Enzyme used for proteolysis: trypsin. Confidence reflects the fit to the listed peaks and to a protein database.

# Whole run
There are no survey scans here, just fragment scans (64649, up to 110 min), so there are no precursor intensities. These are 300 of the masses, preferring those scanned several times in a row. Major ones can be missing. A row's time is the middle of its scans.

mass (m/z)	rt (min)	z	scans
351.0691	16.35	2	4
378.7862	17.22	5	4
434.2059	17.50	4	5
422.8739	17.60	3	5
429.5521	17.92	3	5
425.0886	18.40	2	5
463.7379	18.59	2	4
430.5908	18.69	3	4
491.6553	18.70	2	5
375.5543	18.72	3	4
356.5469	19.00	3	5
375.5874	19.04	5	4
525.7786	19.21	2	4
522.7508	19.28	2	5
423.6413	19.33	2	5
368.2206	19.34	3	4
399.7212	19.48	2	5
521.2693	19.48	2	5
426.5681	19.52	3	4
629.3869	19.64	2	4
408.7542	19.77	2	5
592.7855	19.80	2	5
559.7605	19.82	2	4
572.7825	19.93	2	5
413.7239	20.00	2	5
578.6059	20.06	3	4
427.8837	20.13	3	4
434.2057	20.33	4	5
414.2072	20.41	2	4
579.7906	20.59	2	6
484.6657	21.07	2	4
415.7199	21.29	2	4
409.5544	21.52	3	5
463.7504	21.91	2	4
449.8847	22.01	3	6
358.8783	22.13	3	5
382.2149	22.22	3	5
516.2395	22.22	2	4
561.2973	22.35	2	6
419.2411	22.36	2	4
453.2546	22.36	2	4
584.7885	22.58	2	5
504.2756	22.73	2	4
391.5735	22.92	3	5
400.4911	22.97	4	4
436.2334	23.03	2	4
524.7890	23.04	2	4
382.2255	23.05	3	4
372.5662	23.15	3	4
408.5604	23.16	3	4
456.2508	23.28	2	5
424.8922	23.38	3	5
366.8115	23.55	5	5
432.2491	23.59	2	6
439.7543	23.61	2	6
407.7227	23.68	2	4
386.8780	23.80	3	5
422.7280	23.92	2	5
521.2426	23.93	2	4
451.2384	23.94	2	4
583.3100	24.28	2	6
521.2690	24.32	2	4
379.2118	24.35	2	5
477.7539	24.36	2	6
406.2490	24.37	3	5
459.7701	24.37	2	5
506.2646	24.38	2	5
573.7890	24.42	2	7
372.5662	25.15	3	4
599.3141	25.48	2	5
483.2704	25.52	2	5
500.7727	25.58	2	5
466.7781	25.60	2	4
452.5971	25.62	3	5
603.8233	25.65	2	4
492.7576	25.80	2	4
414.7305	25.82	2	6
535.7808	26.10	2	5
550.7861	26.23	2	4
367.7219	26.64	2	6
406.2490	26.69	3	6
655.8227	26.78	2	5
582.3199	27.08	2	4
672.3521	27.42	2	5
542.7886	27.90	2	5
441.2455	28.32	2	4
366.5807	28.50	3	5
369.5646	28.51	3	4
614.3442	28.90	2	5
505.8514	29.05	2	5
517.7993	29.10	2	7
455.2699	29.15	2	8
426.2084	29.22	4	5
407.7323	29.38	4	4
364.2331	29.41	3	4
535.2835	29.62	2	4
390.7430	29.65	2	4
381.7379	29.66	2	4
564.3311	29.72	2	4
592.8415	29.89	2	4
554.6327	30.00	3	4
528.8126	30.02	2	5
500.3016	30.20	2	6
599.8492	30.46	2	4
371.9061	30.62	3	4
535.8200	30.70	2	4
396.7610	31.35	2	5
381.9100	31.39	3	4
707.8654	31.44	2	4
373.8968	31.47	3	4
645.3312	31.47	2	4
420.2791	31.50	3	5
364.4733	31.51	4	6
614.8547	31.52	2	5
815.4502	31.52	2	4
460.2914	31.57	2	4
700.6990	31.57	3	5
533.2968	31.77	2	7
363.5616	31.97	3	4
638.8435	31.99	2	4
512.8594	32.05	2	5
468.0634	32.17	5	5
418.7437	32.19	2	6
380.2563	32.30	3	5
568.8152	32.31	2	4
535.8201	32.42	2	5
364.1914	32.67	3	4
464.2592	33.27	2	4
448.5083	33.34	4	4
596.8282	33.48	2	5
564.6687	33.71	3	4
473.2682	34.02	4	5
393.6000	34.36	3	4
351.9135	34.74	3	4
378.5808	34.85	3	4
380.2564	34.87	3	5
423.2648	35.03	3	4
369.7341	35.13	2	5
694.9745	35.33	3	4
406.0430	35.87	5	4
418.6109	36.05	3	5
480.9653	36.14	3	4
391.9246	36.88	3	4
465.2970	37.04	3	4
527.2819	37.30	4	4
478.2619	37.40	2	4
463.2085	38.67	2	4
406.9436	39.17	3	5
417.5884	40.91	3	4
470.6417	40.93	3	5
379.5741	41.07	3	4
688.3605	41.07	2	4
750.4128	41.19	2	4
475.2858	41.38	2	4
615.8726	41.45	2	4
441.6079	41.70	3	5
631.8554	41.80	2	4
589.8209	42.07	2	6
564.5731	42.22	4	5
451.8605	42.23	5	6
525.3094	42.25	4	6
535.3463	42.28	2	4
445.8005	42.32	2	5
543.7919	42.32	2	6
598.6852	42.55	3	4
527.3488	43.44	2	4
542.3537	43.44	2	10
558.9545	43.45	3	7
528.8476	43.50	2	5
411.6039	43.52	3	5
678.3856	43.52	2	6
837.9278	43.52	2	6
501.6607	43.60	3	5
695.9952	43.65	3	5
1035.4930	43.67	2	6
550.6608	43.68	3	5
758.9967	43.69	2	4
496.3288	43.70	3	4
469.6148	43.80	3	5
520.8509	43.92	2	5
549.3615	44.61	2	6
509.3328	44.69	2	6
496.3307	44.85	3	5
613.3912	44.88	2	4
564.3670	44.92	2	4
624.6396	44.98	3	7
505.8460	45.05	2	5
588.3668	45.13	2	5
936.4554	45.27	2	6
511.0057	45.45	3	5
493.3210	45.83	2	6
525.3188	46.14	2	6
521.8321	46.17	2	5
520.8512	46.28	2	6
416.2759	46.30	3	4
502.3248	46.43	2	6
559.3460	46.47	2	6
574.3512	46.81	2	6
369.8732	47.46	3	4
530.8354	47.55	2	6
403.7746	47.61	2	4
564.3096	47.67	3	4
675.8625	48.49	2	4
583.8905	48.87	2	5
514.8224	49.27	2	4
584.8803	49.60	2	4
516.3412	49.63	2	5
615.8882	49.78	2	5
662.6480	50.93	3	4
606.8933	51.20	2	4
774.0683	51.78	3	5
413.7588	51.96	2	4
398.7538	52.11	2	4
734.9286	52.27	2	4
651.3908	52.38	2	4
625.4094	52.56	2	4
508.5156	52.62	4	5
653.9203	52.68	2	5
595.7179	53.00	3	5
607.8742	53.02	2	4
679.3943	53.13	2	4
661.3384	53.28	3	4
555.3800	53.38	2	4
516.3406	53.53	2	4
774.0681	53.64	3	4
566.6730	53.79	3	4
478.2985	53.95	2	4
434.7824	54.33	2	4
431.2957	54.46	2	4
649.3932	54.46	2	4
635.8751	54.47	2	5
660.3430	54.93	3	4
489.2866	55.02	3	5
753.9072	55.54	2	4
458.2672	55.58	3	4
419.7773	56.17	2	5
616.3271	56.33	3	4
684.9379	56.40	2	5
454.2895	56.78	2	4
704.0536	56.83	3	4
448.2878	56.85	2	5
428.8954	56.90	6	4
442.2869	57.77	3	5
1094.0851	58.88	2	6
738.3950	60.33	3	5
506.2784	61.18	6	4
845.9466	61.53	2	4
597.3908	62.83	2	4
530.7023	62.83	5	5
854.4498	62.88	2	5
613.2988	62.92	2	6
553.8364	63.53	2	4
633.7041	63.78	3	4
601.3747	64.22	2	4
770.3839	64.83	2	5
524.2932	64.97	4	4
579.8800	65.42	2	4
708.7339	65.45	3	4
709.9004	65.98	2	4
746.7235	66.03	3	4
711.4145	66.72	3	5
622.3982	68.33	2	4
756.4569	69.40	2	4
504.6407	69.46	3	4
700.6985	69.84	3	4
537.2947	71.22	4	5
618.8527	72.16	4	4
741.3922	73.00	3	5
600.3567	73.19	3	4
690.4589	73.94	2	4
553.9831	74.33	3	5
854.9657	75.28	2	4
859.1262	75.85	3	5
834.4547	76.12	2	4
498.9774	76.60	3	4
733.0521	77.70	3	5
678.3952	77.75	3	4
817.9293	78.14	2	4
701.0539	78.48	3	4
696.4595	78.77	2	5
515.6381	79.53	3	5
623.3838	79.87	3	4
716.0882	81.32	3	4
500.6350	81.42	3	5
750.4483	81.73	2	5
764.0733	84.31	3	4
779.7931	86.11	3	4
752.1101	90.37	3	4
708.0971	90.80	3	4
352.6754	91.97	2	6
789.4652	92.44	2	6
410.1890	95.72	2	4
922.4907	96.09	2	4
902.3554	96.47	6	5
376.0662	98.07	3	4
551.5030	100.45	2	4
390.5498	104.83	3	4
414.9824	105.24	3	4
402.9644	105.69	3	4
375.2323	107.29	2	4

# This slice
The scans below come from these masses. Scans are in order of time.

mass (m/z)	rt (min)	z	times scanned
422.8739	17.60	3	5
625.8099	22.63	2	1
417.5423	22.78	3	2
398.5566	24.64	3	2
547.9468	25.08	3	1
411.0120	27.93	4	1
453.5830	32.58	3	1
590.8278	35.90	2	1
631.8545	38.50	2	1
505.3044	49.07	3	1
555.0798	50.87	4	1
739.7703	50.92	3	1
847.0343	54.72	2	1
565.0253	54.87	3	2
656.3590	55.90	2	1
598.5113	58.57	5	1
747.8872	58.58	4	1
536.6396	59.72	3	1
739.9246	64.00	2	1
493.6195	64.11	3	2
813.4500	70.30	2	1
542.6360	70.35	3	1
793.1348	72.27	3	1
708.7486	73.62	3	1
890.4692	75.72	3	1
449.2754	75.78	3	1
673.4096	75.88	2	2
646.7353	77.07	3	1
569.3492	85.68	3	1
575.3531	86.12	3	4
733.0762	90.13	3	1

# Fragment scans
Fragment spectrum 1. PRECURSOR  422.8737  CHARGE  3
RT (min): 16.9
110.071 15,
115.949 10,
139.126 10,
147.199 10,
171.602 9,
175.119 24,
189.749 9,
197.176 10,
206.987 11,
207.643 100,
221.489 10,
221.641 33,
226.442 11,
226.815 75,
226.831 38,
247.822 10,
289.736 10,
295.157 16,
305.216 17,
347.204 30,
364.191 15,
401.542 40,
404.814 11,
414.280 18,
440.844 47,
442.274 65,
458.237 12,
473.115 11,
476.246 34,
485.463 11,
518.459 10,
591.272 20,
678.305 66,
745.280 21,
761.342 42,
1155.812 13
Putative IDs:
- (tmtpro)-HM(ox)SDETAR [99%]
Marked peaks: y(6) at 678.305; b(1) at 442.274; y(7)-CH4SO at 761.342; p-CH4SO^3 at 401.542; y(4) at 476.246; b(1)^2 at 221.641; y(3) at 347.204; y(1) at 175.119; y(5) at 591.272; a(1) at 414.280; cleaved tag at 305.216; b(2)^2 at 295.157; imm H at 110.071; y(4)-H2O at 458.237

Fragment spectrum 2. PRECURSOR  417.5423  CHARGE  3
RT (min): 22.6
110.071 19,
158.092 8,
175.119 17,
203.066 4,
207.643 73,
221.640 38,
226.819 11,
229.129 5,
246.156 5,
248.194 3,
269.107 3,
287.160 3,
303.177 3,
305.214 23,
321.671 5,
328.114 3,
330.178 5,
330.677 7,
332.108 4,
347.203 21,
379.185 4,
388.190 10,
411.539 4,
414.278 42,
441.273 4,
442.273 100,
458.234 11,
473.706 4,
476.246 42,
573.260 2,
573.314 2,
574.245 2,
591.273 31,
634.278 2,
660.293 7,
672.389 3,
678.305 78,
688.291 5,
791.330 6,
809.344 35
Compared with scan 1, the neutral mass is about 15.99 Da lighter. The peaks in common include scan 1's b(1), b(1)^2, y(1), y(3), y(4), y(5) and y(6). Shifted by that mass, divided by the ion's charge: that scan's b(2)^2 to 287.160.
Putative IDs:
- (tmtpro)-HMSDETAR [99%]
Marked peaks: b(1) at 442.273; y(6) at 678.305; a(1) at 414.278; y(4) at 476.246; b(1)^2 at 221.640; y(7) at 809.344; y(5) at 591.273; cleaved tag at 305.214; y(3) at 347.203; imm H at 110.071; y(1) at 175.119; y(4)-H2O at 458.234; b(4)^2 at 388.190; y(1)-NH3 at 158.092; y(6)-H2O at 660.293; b(3)^2 at 330.677; y(7)-H2O at 791.330; y(2)-NH3 at 229.129; y(2) at 246.156; y(3)-NH3 at 330.178; b(3)-H2O^2 at 321.671; internal-SDE at 332.108; p-H2O^3 at 411.539; b(4)-H2O^2 at 379.185; internal-SD at 203.066; b(2)^2 at 287.160; y(5)-H2O at 573.260; y(5)-NH3 at 574.245; b(2) at 573.314

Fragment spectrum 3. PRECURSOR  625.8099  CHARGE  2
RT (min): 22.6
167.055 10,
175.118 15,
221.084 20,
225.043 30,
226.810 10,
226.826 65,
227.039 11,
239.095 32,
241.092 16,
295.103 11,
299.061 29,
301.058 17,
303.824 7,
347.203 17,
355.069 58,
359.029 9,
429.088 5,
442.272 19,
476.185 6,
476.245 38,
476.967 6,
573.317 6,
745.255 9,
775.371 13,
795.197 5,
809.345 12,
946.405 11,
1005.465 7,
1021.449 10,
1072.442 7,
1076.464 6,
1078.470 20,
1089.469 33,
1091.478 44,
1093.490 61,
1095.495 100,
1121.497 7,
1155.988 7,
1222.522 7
The same neutral mass as scan 2, in a different charge state and at about the same time. Shared peaks include that scan's b(1), b(2), y(1), y(3), y(4) and y(7).
Putative IDs:
- (tmtpro)-HMSDETAR [99%]
Marked peaks: y(4) at 476.245; b(1) at 442.272; y(3) at 347.203; y(1) at 175.118; b(4) at 775.371; y(7) at 809.345; b(6) at 1005.465; b(2) at 573.317

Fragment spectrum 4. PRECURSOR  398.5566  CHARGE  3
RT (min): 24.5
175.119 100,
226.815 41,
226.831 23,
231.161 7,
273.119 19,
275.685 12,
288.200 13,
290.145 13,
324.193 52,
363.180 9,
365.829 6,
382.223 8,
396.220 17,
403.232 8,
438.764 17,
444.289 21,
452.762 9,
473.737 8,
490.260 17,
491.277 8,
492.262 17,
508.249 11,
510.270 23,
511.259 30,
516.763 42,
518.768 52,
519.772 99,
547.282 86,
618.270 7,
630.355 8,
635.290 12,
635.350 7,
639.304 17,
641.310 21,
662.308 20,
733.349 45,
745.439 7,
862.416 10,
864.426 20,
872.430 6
Putative IDs:
- (tmtpro)-RADGSLDR [99%]
Marked peaks: y(1) at 175.119; y(5) at 547.282; b(3)^2 at 324.193; y(7) at 733.349; b(7)^2 at 510.270; y(6) at 662.308; y(2)-NH3 at 273.119; y(4) at 490.260; b(5)^2 at 396.220; y(2) at 290.145; b(6)^2 at 452.762; b(3)-NH3 at 630.355; y(3) at 403.232; b(1)^2 at 231.161

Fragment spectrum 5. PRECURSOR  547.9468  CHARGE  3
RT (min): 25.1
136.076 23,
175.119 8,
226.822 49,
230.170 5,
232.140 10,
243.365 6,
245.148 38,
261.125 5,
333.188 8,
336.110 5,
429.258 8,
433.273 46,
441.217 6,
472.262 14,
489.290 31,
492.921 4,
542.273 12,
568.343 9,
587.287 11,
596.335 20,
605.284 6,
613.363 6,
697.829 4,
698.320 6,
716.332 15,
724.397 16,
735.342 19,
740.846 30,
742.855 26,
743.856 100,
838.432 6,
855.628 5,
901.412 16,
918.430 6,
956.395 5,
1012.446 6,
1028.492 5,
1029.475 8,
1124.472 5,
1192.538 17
Putative IDs:
- (tmtpro)-QYQNAEDTRGR [99%]
Marked peaks: b(1) at 433.273; y(4)^2 at 245.148; y(4) at 489.290; imm Y at 136.076; b(2) at 596.335; y(10)-NH3 at 1192.538; y(8)-NH3 at 901.412; b(3) at 724.397; y(6)-NH3 at 716.332; y(4)-NH3 at 472.262; p-NH3^3 at 542.273; y(5)-NH3 at 587.287; y(2) at 232.140; a(2) at 568.343; y(1) at 175.119; y(9)-NH3 at 1029.475; b(4) at 838.432; y(10)^2 at 605.284; y(8) at 918.430; y(9)-H2O at 1028.492

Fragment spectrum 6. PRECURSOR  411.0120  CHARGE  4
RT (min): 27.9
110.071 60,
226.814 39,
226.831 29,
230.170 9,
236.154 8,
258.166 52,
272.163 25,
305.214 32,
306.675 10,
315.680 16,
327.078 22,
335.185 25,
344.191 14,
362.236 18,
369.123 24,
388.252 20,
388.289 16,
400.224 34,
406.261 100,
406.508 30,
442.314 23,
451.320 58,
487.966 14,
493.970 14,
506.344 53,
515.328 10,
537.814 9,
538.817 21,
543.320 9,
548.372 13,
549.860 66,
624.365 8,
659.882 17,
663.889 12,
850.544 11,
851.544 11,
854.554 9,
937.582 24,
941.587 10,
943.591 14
Putative IDs:
- (tmtpro)-THSGAK(tmtpro)K(tmtpro) [99%]
Marked peaks: b(1) at 406.261; y(5)^2 at 549.860; imm H at 110.071; y(1) at 451.320; y(4)^2 at 506.344; cleaved tag at 305.214; p-H2O^4 at 406.508; b(4)-H2O^2 at 335.185; b(2)^2 at 272.163; y(2)^2 at 442.314; b(3)^2 at 315.680; b(4)^2 at 344.191; b(3)-H2O^2 at 306.675; a(2) at 515.328; b(2) at 543.320

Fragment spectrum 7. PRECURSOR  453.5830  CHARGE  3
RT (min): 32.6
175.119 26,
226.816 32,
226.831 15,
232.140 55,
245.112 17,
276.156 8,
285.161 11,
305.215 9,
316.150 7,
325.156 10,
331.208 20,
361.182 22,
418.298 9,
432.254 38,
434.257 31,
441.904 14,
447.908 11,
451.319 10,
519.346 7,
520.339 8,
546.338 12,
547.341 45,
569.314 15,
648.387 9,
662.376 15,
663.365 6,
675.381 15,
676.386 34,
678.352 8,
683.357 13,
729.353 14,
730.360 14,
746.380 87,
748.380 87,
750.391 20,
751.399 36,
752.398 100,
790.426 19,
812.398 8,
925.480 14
Putative IDs:
- (tmtpro)-ELENHTGVR [99%]
Marked peaks: b(2) at 547.341; y(4) at 432.254; b(3) at 676.386; b(1) at 434.257; y(1) at 175.119; y(3) at 331.208; b(4) at 790.426; y(5) at 569.314; y(8) at 925.480; y(6) at 683.357; y(5)^2 at 285.161; p-NH3^3 at 447.908; cleaved tag at 305.215; a(3) at 648.387; y(5)-H2O^2 at 276.156; y(7) at 812.398; a(2) at 519.346

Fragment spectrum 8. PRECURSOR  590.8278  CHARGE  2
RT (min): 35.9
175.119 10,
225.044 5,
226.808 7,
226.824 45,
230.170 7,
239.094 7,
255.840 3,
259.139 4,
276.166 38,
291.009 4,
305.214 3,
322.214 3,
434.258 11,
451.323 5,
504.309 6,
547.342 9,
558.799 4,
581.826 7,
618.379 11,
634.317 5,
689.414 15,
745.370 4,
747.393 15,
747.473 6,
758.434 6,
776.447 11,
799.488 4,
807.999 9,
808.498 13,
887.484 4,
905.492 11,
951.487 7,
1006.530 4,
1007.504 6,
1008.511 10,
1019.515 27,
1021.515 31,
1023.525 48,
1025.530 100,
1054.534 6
Putative IDs:
- (tmtpro)-ELAASETR [99%]
Marked peaks: y(2) at 276.166; b(4) at 689.414; y(7) at 747.393; b(3) at 618.379; b(6) at 905.492; b(5) at 776.447; b(1) at 434.258; y(1) at 175.119; b(2) at 547.342; p-H2O^2 at 581.826; b(5)-H2O at 758.434; y(6) at 634.317; y(2)-NH3 at 259.139; b(7) at 1006.530; b(6)-H2O at 887.484; cleaved tag at 305.214

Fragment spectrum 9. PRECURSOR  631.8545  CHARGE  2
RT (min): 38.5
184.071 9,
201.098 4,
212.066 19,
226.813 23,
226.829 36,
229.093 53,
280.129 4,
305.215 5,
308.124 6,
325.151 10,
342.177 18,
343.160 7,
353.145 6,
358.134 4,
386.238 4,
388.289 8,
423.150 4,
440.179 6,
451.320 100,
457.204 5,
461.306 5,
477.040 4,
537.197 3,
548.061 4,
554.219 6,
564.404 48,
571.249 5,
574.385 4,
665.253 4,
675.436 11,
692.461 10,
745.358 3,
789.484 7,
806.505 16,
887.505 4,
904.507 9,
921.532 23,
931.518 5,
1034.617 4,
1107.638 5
Putative IDs:
- NNIDNQIK(tmtpro) [99%]
Marked peaks: y(1) at 451.320; b(2) at 229.093; y(2) at 564.404; y(5) at 921.532; b(2)-NH3 at 212.066; b(3) at 342.177; y(4) at 806.505; y(3)-NH3 at 675.436; b(3)-NH3 at 325.151; y(3) at 692.461; y(5)-NH3 at 904.507; internal-NID at 343.160; y(4)-NH3 at 789.484; b(5)-NH3 at 554.219; b(4)-NH3 at 440.179; cleaved tag at 305.215; b(5) at 571.249; b(4) at 457.204; a(2) at 201.098; internal-DNQ at 358.134; y(6) at 1034.617

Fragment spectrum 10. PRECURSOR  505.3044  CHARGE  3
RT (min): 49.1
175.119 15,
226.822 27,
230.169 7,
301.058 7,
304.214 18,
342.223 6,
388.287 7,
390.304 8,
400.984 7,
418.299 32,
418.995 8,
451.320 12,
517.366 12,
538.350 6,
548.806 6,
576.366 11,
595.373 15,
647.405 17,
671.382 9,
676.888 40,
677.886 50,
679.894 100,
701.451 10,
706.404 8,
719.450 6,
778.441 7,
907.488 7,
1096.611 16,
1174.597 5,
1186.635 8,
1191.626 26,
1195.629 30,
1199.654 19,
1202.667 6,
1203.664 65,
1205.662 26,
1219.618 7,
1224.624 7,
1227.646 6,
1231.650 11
Putative IDs:
- (tmtpro)-ISAAMEK(tmtpro)R [99%]
Marked peaks: b(1) at 418.299; y(2)^2 at 304.214; b(4) at 647.405; y(7) at 1096.611; y(1) at 175.119; b(3) at 576.366; a(1) at 390.304; b(5) at 778.441; b(6) at 907.488; y(7)^2 at 548.806

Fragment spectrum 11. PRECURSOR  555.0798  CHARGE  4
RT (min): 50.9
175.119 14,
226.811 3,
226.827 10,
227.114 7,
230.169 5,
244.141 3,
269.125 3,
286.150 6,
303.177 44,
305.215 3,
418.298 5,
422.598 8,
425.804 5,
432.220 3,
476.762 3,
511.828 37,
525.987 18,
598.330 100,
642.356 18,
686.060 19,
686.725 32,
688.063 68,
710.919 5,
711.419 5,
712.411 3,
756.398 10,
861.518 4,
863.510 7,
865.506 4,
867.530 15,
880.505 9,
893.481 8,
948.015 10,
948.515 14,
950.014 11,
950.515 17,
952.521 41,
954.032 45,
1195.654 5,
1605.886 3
Putative IDs:
- (tmtpro)-LK(tmtpro)GDSRPVNPLEQR [99%]
Marked peaks: y(10)^2 at 598.330; y(2) at 303.177; y(8) at 952.521; b(4)^2 at 511.828; y(5) at 642.356; b(9)^3 at 525.987; y(1) at 175.119; y(6) at 756.398; b(6)^3 at 422.598; y(2)-NH3 at 286.150; b(1) at 418.298; y(10) at 1195.654; b(2)^2 at 425.804; y(3) at 432.220; cleaved tag at 305.215; internal-SR at 244.141; y(8)^2 at 476.762

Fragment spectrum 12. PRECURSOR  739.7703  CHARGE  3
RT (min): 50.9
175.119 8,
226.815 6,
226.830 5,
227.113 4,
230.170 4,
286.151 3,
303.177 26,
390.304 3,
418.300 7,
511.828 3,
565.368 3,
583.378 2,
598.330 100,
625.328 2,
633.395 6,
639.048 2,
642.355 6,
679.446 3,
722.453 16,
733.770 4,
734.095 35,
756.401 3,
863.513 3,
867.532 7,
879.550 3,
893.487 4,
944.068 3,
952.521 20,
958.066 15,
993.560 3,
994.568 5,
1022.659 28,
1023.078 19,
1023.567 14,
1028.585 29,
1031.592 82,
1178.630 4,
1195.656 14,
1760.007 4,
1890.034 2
The same neutral mass as scan 11, in a different charge state and at about the same time. Shared peaks include that scan's b(4)^2, y(1), y(2), y(5), y(6), y(8), y(10) and y(10)^2.
Putative IDs:
- (tmtpro)-LK(tmtpro)GDSRPVNPLEQR [99%]
Marked peaks: y(10)^2 at 598.330; p-NH3^3 at 734.095; b(4) at 1022.659; y(2) at 303.177; y(8) at 952.521; b(8)-H2O^2 at 722.453; b(12)^2 at 958.066; y(10) at 1195.656; y(1) at 175.119; b(1) at 418.300; y(5) at 642.355; b(6)^2 at 633.395; p-H2O^3 at 733.770; y(10)-NH3 at 1178.630; y(6) at 756.401; b(4)^2 at 511.828; y(2)-NH3 at 286.151; a(1) at 390.304; y(5)-NH3 at 625.328

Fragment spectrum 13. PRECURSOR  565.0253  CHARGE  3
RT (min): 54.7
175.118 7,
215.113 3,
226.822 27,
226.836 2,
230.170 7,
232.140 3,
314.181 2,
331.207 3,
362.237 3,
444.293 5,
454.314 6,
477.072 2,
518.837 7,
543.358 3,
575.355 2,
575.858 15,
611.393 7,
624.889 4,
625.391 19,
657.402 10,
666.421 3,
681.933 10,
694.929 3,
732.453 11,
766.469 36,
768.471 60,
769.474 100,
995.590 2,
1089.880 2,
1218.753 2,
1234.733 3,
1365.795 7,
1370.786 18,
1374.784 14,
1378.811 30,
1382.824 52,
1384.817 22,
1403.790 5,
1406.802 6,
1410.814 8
Putative IDs:
- (tmtpro)-GLK(tmtpro)ENVIVGR [99%]
Marked peaks: b(6)^2 at 625.391; b(5)^2 at 575.858; b(7)^2 at 681.933; y(6) at 657.402; y(1) at 175.118; b(4)^2 at 518.837; b(3)^2 at 454.314; y(4) at 444.293; y(3) at 331.207; y(2) at 232.140; y(5) at 543.358; y(2)-NH3 at 215.113; b(1) at 362.237; y(9)^2 at 666.421; y(3)-NH3 at 314.181; y(8) at 1218.753

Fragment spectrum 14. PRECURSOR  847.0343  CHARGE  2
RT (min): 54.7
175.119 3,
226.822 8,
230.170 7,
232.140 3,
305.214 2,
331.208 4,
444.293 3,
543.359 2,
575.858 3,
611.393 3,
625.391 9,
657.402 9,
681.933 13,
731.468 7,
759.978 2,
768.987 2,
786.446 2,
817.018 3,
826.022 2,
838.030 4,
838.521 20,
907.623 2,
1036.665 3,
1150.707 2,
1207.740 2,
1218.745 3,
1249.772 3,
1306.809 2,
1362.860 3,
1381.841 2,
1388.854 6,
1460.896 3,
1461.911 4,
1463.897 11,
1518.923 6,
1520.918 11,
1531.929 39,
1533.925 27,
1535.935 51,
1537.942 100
The same neutral mass as scan 13, in a different charge state and at about the same time. Shared peaks include that scan's b(7)^2, y(1), y(2), y(3), y(4), y(5), y(6) and y(8).
Putative IDs:
- (tmtpro)-GLK(tmtpro)ENVIVGR [99%]
Marked peaks: p-NH3^2 at 838.521; b(7)^2 at 681.933; y(6) at 657.402; b(6)^2 at 625.391; b(8)^2 at 731.468; y(3) at 331.208; p-H2O^2 at 838.030; y(1) at 175.119; y(8) at 1218.745; y(2) at 232.140; y(4) at 444.293; b(5)^2 at 575.858; b(4) at 1036.665; b(6) at 1249.772; b(7) at 1362.860; b(9)^2 at 759.978; y(7) at 786.446; b(3) at 907.623; b(5) at 1150.707; cleaved tag at 305.214; y(5) at 543.359

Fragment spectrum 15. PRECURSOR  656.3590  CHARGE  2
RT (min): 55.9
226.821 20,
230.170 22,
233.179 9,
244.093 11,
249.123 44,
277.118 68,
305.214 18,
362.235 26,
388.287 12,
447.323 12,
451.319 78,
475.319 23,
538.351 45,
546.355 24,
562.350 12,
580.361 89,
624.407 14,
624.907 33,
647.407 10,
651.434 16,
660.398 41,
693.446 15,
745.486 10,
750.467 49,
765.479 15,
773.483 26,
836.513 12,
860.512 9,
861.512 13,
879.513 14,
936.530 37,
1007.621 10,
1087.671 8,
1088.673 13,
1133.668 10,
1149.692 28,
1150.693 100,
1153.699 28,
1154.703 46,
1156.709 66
Putative IDs:
- FEVGEGIEK(tmtpro) [99%]
Marked peaks: y(2) at 580.361; y(1) at 451.319; b(2) at 277.118; y(4) at 750.467; a(2) at 249.123; y(6) at 936.530; cleaved tag at 305.214; y(3) at 693.446; y(5) at 879.513; y(2)-H2O at 562.350; internal-GEG at 244.093

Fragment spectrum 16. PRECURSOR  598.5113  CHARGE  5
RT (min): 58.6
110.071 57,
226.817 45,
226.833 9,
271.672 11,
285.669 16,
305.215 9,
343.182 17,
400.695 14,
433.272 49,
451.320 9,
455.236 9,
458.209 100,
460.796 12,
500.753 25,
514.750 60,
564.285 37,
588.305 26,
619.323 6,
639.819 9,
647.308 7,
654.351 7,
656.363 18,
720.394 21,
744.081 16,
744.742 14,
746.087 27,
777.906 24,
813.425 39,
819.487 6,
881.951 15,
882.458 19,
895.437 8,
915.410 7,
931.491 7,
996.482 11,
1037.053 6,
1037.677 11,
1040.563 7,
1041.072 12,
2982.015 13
Putative IDs:
- (tmtpro)-QHDDDIVVHADQFDEAELK(tmtpro)R [99%]
Marked peaks: b(5)^2 at 458.209; b(6)^2 at 514.750; imm H at 110.071; b(1) at 433.272; y(11)^2 at 813.425; b(7)^2 at 564.285; y(12)^3 at 588.305; y(10)^2 at 777.906; y(9)^2 at 720.394; y(12)^2+i at 882.458; y(8)^2 at 656.363; b(3)^2 at 343.182; b(2)^2 at 285.669; y(12)^2 at 881.951; b(4)^2 at 400.695; y(5)^2 at 460.796; cleaved tag at 305.215; b(9)^3 at 455.236; y(14)^3 at 654.351; b(5) at 915.410; y(13)^2 at 931.491; b(14)^3 at 647.308

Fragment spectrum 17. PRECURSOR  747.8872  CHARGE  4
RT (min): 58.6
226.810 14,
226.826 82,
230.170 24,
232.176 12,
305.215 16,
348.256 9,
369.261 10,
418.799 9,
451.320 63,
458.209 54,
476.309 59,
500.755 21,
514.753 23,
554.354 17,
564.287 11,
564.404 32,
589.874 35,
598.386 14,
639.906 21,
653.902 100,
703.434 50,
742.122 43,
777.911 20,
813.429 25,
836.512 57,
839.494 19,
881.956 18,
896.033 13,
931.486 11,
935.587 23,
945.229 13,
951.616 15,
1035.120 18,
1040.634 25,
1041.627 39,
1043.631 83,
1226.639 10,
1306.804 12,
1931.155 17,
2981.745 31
Same neutral mass as scan 16, at another charge and at about the same time. Recurring here: that scan's b(5)^2, b(6)^2, b(7)^2, y(10)^2, y(11)^2, y(12)^2 and y(13)^2.
Putative IDs:
- (tmtpro)-QHDDDIVVHADQFDEAELK(tmtpro)R [90%]
Marked peaks: b(5)^2 at 458.209; y(11)^2 at 813.429; b(6)^2 at 514.753; y(10)^2 at 777.911; y(12)^2 at 881.956; cleaved tag at 305.215; b(7)^2 at 564.287; y(13)^2 at 931.486; b(8) at 1226.639
Probably co-isolated: (tmtpro)-K(tmtpro)VDVGAQVSGQLK(tmtpro) (3+, m/z 747.79): y(1) at 451.320; y(2) at 564.404; y(5) at 836.512; y(6) at 935.587; b(3) at 951.616; b(7) at 1306.804

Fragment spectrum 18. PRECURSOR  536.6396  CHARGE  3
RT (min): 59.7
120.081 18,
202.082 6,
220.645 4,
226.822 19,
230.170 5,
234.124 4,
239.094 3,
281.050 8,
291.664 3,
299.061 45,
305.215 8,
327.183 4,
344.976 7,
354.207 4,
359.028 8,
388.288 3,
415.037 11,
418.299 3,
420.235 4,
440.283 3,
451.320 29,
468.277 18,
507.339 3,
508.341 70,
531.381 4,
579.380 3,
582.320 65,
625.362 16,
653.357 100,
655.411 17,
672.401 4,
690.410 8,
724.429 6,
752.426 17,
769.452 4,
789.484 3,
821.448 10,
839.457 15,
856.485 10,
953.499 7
Putative IDs:
- (tmtpro)-YNAVSNFGK(tmtpro) [99%]
Marked peaks: b(3) at 653.357; y(2) at 508.341; b(2) at 582.320; y(1) at 451.320; b(1) at 468.277; imm F at 120.081; y(3) at 655.411; b(4) at 752.426; a(3) at 625.362; b(5) at 839.457; b(5)-H2O at 821.448; y(5) at 856.485; cleaved tag at 305.215; b(6) at 953.499; internal-SN at 202.082; a(4) at 724.429; y(5)-NH3^2 at 420.235; y(4) at 769.452; a(1) at 440.283

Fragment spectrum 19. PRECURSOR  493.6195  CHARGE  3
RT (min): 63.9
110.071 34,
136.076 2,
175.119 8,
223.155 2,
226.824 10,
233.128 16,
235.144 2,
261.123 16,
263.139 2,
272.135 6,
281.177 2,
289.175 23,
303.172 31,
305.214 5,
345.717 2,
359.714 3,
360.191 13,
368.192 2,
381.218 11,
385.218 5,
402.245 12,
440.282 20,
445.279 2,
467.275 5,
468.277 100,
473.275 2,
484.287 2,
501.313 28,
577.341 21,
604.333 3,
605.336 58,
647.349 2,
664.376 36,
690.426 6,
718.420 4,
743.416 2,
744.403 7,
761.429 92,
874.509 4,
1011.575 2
Putative IDs:
- (tmtpro)-YHLPYVLNR [99%]
Marked peaks: b(1) at 468.277; y(6) at 761.429; b(2) at 605.336; y(5) at 664.376; imm H at 110.071; b(2)^2 at 303.172; y(4) at 501.313; a(2) at 577.341; a(1) at 440.282; internal-PY at 261.123; internal-PY-CO at 233.128; internal-PYV at 360.191; y(3) at 402.245; y(6)^2 at 381.218; y(1) at 175.119; y(6)-NH3 at 744.403; y(2)-NH3 at 272.135; a(3) at 690.426; y(3)-NH3 at 385.218; cleaved tag at 305.214; y(7) at 874.509; b(3) at 718.420; b(3)^2 at 359.714; imm Y at 136.076; internal-LPYV at 473.275; y(4)-NH3 at 484.287; y(5)-NH3 at 647.349; internal-YV-CO at 235.144; internal-YV at 263.139; y(8) at 1011.575

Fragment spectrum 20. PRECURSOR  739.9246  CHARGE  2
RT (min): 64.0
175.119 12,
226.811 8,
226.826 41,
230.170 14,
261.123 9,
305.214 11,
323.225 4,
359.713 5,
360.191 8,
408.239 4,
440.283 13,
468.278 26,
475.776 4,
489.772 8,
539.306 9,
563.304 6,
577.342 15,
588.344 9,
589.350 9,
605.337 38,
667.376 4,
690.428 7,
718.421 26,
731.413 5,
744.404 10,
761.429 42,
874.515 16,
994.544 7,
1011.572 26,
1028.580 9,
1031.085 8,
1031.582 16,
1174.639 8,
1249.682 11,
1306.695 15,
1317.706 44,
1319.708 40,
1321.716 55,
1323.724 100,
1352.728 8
Same neutral mass as scan 19, at another charge and at about the same time. The peaks in common include scan 19's b(1), b(2), b(3), y(1), y(6), y(7) and y(8).
Putative IDs:
- (tmtpro)-YHLPYVLNR [99%]
Marked peaks: y(6) at 761.429; b(2) at 605.337; y(8) at 1011.572; b(3) at 718.421; b(1) at 468.278; y(7) at 874.515; a(2) at 577.342; a(1) at 440.283; y(1) at 175.119; cleaved tag at 305.214; y(6)-NH3 at 744.404; b(6)^2 at 539.306; internal-PYV at 360.191; b(5)^2 at 489.772; y(8)-NH3 at 994.544; a(3) at 690.428; p-NH3^2 at 731.413; b(4)^2 at 408.239

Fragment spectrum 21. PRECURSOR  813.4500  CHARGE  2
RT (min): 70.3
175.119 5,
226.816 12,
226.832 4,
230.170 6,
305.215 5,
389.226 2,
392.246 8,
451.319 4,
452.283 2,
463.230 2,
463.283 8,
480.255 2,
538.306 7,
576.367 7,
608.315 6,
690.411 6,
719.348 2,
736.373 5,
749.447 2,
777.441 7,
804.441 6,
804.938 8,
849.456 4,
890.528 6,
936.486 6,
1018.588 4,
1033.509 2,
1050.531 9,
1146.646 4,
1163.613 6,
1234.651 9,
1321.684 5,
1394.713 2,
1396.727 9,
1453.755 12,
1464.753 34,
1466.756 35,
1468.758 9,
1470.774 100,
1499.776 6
Putative IDs:
- (tmtpro)-SALNSLQGAFSAR [99%]
Marked peaks: y(12) at 1234.651; y(10) at 1050.531; b(2) at 463.283; b(1) at 392.246; p-NH3^2 at 804.938; b(3) at 576.367; b(5) at 777.441; y(9) at 936.486; b(6) at 890.528; b(4) at 690.411; y(11) at 1163.613; p-H2O^2 at 804.441; y(6) at 608.315; y(1) at 175.119; cleaved tag at 305.215; y(7) at 736.373; b(7) at 1018.588; b(9) at 1146.646; y(8) at 849.456; y(4)-NH3 at 463.230; y(10)-NH3 at 1033.509; y(7)-NH3 at 719.348; a(5) at 749.447; y(4) at 480.255

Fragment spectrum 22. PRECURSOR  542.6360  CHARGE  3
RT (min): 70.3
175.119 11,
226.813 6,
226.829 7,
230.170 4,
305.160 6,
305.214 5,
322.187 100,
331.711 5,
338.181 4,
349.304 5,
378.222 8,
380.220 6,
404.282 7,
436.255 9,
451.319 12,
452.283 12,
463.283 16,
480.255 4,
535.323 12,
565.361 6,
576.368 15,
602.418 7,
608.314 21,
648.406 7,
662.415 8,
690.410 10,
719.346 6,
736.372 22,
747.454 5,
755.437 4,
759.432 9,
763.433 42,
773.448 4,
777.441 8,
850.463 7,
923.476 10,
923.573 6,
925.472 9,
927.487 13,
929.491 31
The same neutral mass as scan 21, at another charge and at about the same time. Shared peaks include that scan's b(2), b(3), b(4), b(5), y(1), y(4), y(6) and y(7).
Putative IDs:
- (tmtpro)-SALNSLQGAFSAR [99%]
Marked peaks: y(7) at 736.372; y(6) at 608.314; b(2) at 463.283; b(3) at 576.368; y(1) at 175.119; b(4) at 690.410; b(5)-H2O at 759.432; b(5) at 777.441; a(4) at 662.415; y(7)-NH3 at 719.346; cleaved tag at 305.214; y(4) at 480.255

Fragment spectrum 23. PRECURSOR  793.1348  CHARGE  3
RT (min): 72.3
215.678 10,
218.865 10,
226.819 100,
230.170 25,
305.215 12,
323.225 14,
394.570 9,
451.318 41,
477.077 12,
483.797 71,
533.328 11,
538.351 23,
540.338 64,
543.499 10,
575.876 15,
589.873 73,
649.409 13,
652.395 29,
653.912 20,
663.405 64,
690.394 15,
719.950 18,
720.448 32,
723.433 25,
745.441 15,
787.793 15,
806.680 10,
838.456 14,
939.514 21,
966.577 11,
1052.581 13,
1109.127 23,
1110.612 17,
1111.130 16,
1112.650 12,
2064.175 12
Putative IDs:
- (tmtpro)-K(tmtpro)NDLVFLTDANSK(tmtpro) [99%]
Marked peaks: b(5)^2 at 589.873; b(3)^2 at 483.797; b(4)^2 at 540.338; b(6)^2 at 663.405; y(1) at 451.318; y(3) at 652.395; y(4) at 723.433; y(2) at 538.351; y(6) at 939.514; b(7)^2 at 719.950; y(5) at 838.456; y(7) at 1052.581; cleaved tag at 305.215; b(3) at 966.577

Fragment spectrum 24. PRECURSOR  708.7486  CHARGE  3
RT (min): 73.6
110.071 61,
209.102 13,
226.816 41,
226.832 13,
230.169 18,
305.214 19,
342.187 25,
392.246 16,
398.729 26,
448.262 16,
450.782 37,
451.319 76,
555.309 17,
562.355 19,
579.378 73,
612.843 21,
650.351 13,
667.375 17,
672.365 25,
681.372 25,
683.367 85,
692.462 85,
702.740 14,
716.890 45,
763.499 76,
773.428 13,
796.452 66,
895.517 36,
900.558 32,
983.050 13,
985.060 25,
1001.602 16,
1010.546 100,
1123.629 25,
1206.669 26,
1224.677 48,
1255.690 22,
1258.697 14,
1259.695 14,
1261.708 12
Putative IDs:
- (tmtpro)-SYQIVDITHAIQK(tmtpro) [99%]
Marked peaks: b(6) at 1010.546; y(3) at 692.462; b(3) at 683.367; y(1) at 451.319; y(4) at 763.499; y(2) at 579.378; b(4) at 796.452; imm H at 110.071; b(8) at 1224.677; b(10)^2 at 716.890; y(5)^2 at 450.782; b(5) at 895.517; y(5) at 900.558; b(8)-H2O at 1206.669; b(9)^2 at 681.372; b(7) at 1123.629; b(9)-H2O^2 at 672.365; y(2)-NH3 at 562.355; cleaved tag at 305.214; b(2) at 555.309; b(1) at 392.246; y(6) at 1001.602; p-H2O^3 at 702.740; internal-HA at 209.102; b(11)^2 at 773.428

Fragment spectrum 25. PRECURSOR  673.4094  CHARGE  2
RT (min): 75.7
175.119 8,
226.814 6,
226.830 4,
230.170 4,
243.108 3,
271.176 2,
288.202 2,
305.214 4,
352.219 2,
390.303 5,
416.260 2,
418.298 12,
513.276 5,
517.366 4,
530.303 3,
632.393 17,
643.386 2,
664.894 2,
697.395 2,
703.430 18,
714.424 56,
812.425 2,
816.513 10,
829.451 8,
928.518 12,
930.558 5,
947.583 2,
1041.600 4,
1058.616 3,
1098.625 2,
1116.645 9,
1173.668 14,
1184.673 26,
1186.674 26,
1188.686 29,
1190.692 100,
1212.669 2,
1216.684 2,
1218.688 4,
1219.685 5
Putative IDs:
- (tmtpro)-LVDAINQLR [99%]
Marked peaks: y(6) at 714.424; b(4) at 703.430; b(3) at 632.393; y(8) at 928.518; b(1) at 418.298; b(5) at 816.513; y(1) at 175.119; y(7) at 829.451; a(1) at 390.303; b(6) at 930.558; y(4)-NH3 at 513.276; cleaved tag at 305.214; b(2) at 517.366; b(7) at 1058.616; internal-NQ at 243.108; y(4) at 530.303; y(2) at 288.202; p-NH3^2 at 664.894; y(5) at 643.386; y(2)-NH3 at 271.176; y(6)-NH3 at 697.395; y(7)-NH3 at 812.425; y(3) at 416.260

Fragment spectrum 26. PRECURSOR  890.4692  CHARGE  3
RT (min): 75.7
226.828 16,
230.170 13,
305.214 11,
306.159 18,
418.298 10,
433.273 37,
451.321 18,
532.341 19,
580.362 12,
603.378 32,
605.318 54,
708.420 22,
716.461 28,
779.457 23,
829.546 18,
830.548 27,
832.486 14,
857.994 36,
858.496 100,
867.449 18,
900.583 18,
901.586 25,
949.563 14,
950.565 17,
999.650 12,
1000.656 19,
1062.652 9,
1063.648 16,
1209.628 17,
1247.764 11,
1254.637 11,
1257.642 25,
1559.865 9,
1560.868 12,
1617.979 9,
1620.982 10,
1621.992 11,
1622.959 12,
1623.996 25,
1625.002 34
Putative IDs:
- (tmtpro)-QNLTAPATMIDWRPVVHEMR [90%]
Marked peaks: y(9)^2 at 605.318; b(1) at 433.273; y(7) at 867.449; y(2) at 306.159; y(9) at 1209.628; b(5) at 832.486; cleaved tag at 305.214
Probably co-isolated: (tmtpro)-QVAILAVAGAEK(tmtpro) (2+, m/z 889.55): y(1) at 451.321; b(2) at 532.341; y(2) at 580.362; b(3) at 603.378; y(4) at 708.420; b(4) at 716.461; y(5) at 779.457; b(5) at 829.546; b(6) at 900.583; y(7) at 949.563; b(7) at 999.650; y(8) at 1062.652

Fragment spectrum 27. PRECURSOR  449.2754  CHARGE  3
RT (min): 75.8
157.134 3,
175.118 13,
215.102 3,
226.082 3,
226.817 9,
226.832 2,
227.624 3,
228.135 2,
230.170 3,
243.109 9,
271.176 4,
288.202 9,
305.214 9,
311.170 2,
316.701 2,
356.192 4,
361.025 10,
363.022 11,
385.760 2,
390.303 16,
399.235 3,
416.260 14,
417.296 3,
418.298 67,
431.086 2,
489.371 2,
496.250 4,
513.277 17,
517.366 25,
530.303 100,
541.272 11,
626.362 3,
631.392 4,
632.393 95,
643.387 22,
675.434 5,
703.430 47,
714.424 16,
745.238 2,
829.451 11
The same neutral mass as scan 25, at another charge and at about the same time. Shared peaks include that scan's b(4), y(1), y(2), y(3), y(4), y(5), y(6) and y(7).
Putative IDs:
- (tmtpro)-LVDAINQLR [99%]
Marked peaks: y(4) at 530.303; b(3) at 632.393; b(1) at 418.298; b(4) at 703.430; b(2) at 517.366; y(5) at 643.387; y(4)-NH3 at 513.277; a(1) at 390.303; y(6) at 714.424; y(3) at 416.260; y(1) at 175.118; y(7) at 829.451; y(2) at 288.202; cleaved tag at 305.214; internal-NQ at 243.109; a(4) at 675.434; internal-INQ at 356.192; y(2)-NH3 at 271.176; y(3)-NH3 at 399.235; internal-VD at 215.102; y(5)-NH3 at 626.362; a(2) at 489.371; internal-IN at 228.135

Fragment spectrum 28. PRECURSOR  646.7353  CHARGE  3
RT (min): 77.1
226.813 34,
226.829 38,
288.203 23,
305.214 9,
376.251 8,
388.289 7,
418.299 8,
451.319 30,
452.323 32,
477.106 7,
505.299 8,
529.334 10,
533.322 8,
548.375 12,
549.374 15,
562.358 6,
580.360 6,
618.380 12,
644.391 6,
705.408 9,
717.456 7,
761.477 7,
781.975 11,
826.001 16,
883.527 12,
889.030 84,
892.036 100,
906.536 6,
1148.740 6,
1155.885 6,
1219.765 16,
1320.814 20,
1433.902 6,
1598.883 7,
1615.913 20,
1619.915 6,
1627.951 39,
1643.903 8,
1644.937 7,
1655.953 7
Putative IDs:
- (tmtpro)-AEITASLVK(tmtpro)ELR [99%]
Marked peaks: y(2) at 288.203; y(9) at 1320.814; b(10)^2 at 826.001; y(8) at 1219.765; b(3) at 618.380; y(11)^2 at 781.975; cleaved tag at 305.214; b(2) at 505.299; b(1) at 376.251; y(10)^2 at 717.456; b(9)^2 at 761.477; y(7) at 1148.740; y(10) at 1433.902

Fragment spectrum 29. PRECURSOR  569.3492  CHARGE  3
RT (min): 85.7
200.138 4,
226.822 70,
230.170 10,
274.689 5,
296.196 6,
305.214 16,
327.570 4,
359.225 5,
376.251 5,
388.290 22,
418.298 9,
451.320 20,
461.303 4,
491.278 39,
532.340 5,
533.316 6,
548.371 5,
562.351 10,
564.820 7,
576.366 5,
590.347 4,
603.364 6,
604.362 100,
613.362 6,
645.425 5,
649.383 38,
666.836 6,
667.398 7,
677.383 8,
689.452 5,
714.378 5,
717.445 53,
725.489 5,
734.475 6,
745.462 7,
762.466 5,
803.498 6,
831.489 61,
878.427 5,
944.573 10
Putative IDs:
- (tmtpro)-ADLINLIS(-h2o)EK(tmtpro) [45%]
- (tmtpro)-ADLINLISE(-h2o)K(tmtpro) [45%]
Marked peaks, taking the likeliest candidate: b(3) at 604.362; b(5) at 831.489; b(4) at 717.445; b(2) at 491.278; y(3) at 649.383; y(1) at 451.320; cleaved tag at 305.214; b(6) at 944.573; y(2)-H2O at 562.351; internal-LIS(-h2o) at 296.196; a(5) at 803.498; b(1) at 376.251; a(4) at 689.452; y(4) at 762.466; a(3) at 576.366

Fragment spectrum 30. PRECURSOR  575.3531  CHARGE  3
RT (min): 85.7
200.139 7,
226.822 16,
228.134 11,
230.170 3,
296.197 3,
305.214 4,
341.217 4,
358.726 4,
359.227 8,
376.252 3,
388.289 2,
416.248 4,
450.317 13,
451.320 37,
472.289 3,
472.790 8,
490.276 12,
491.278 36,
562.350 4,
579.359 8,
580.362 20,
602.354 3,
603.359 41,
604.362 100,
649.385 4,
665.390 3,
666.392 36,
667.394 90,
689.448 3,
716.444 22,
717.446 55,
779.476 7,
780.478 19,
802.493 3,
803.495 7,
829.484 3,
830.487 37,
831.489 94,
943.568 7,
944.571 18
Putative IDs:
- (tmtpro)-ADLINLISEK(tmtpro) [99%]
Marked peaks: b(3) at 604.362; b(5) at 831.489; y(3) at 667.394; b(4) at 717.446; y(1) at 451.320; b(2) at 491.278; y(9)-NH3^2 at 666.392; y(2) at 580.362; y(4) at 780.478; b(6) at 944.571; internal-IN at 228.134; internal-IN-CO at 200.139; a(5) at 803.495; cleaved tag at 305.214; y(3)-H2O at 649.385; y(2)-H2O at 562.350; internal-LIN at 341.217; a(4) at 689.448; b(1) at 376.252

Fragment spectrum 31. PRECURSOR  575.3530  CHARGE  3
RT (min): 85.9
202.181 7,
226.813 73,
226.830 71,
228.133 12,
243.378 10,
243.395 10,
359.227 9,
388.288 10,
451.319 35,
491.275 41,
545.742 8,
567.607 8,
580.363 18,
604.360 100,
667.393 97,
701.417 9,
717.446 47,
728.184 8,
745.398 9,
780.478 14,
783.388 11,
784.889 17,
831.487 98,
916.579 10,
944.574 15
Same precursor as scan 30 and at about the same time. Shared peaks include that scan's b(3), b(4), b(5), b(6), y(1), y(2), y(3) and y(4).
Putative IDs:
- (tmtpro)-ADLINLISEK(tmtpro) [99%]
Marked peaks: b(3) at 604.360; b(5) at 831.487; y(3) at 667.393; b(4) at 717.446; b(2) at 491.275; y(1) at 451.319; y(2) at 580.363; b(6) at 944.574; y(4) at 780.478; internal-IN at 228.133; a(6) at 916.579

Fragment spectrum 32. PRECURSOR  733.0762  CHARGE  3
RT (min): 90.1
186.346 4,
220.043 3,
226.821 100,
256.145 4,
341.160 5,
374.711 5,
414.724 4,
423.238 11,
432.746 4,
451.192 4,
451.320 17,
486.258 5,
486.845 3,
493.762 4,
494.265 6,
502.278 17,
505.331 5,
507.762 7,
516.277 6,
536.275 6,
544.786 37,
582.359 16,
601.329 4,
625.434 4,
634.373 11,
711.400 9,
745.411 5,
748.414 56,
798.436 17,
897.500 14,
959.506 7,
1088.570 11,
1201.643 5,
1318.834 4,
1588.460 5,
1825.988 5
Putative IDs:
- (tmtpro)-SLENPWGLVVSEMK(tmtpro) [99%]
Marked peaks: b(4) at 748.414; y(4) at 798.436; y(1) at 451.320; y(2) at 582.359; y(5) at 897.500; b(3) at 634.373; b(7) at 1088.570; y(3) at 711.400; internal-PWG at 341.160; b(2) at 505.331; b(8) at 1201.643

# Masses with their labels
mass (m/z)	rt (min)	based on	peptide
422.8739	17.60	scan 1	(tmtpro)-HM(ox)SDETAR
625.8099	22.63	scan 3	(tmtpro)-HMSDETAR
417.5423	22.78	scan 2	(tmtpro)-HMSDETAR
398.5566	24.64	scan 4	(tmtpro)-RADGSLDR
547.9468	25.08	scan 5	(tmtpro)-QYQNAEDTRGR
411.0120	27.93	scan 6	(tmtpro)-THSGAK(tmtpro)K(tmtpro)
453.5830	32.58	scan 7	(tmtpro)-ELENHTGVR
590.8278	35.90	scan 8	(tmtpro)-ELAASETR
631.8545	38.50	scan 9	NNIDNQIK(tmtpro)
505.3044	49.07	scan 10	(tmtpro)-ISAAMEK(tmtpro)R
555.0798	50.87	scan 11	(tmtpro)-LK(tmtpro)GDSRPVNPLEQR
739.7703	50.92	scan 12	(tmtpro)-LK(tmtpro)GDSRPVNPLEQR
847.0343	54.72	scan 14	(tmtpro)-GLK(tmtpro)ENVIVGR
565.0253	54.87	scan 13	(tmtpro)-GLK(tmtpro)ENVIVGR
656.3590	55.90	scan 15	FEVGEGIEK(tmtpro)
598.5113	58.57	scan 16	(tmtpro)-QHDDDIVVHADQFDEAELK(tmtpro)R
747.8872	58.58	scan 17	(tmtpro)-QHDDDIVVHADQFDEAELK(tmtpro)R
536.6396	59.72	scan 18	(tmtpro)-YNAVSNFGK(tmtpro)
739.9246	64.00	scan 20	(tmtpro)-YHLPYVLNR
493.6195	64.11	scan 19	(tmtpro)-YHLPYVLNR
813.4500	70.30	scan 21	(tmtpro)-SALNSLQGAFSAR
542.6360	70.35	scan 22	(tmtpro)-SALNSLQGAFSAR
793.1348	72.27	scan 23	(tmtpro)-K(tmtpro)NDLVFLTDANSK(tmtpro)
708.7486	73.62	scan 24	(tmtpro)-SYQIVDITHAIQK(tmtpro)
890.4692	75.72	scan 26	(tmtpro)-QNLTAPATMIDWRPVVHEMR
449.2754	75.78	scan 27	(tmtpro)-LVDAINQLR
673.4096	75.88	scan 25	(tmtpro)-LVDAINQLR
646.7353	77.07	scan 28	(tmtpro)-AEITASLVK(tmtpro)ELR
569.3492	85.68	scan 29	(tmtpro)-ADLINLIS(-h2o)EK(tmtpro) (site uncertain)
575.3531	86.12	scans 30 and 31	(tmtpro)-ADLINLISEK(tmtpro)
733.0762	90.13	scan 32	(tmtpro)-SLENPWGLVVSEMK(tmtpro)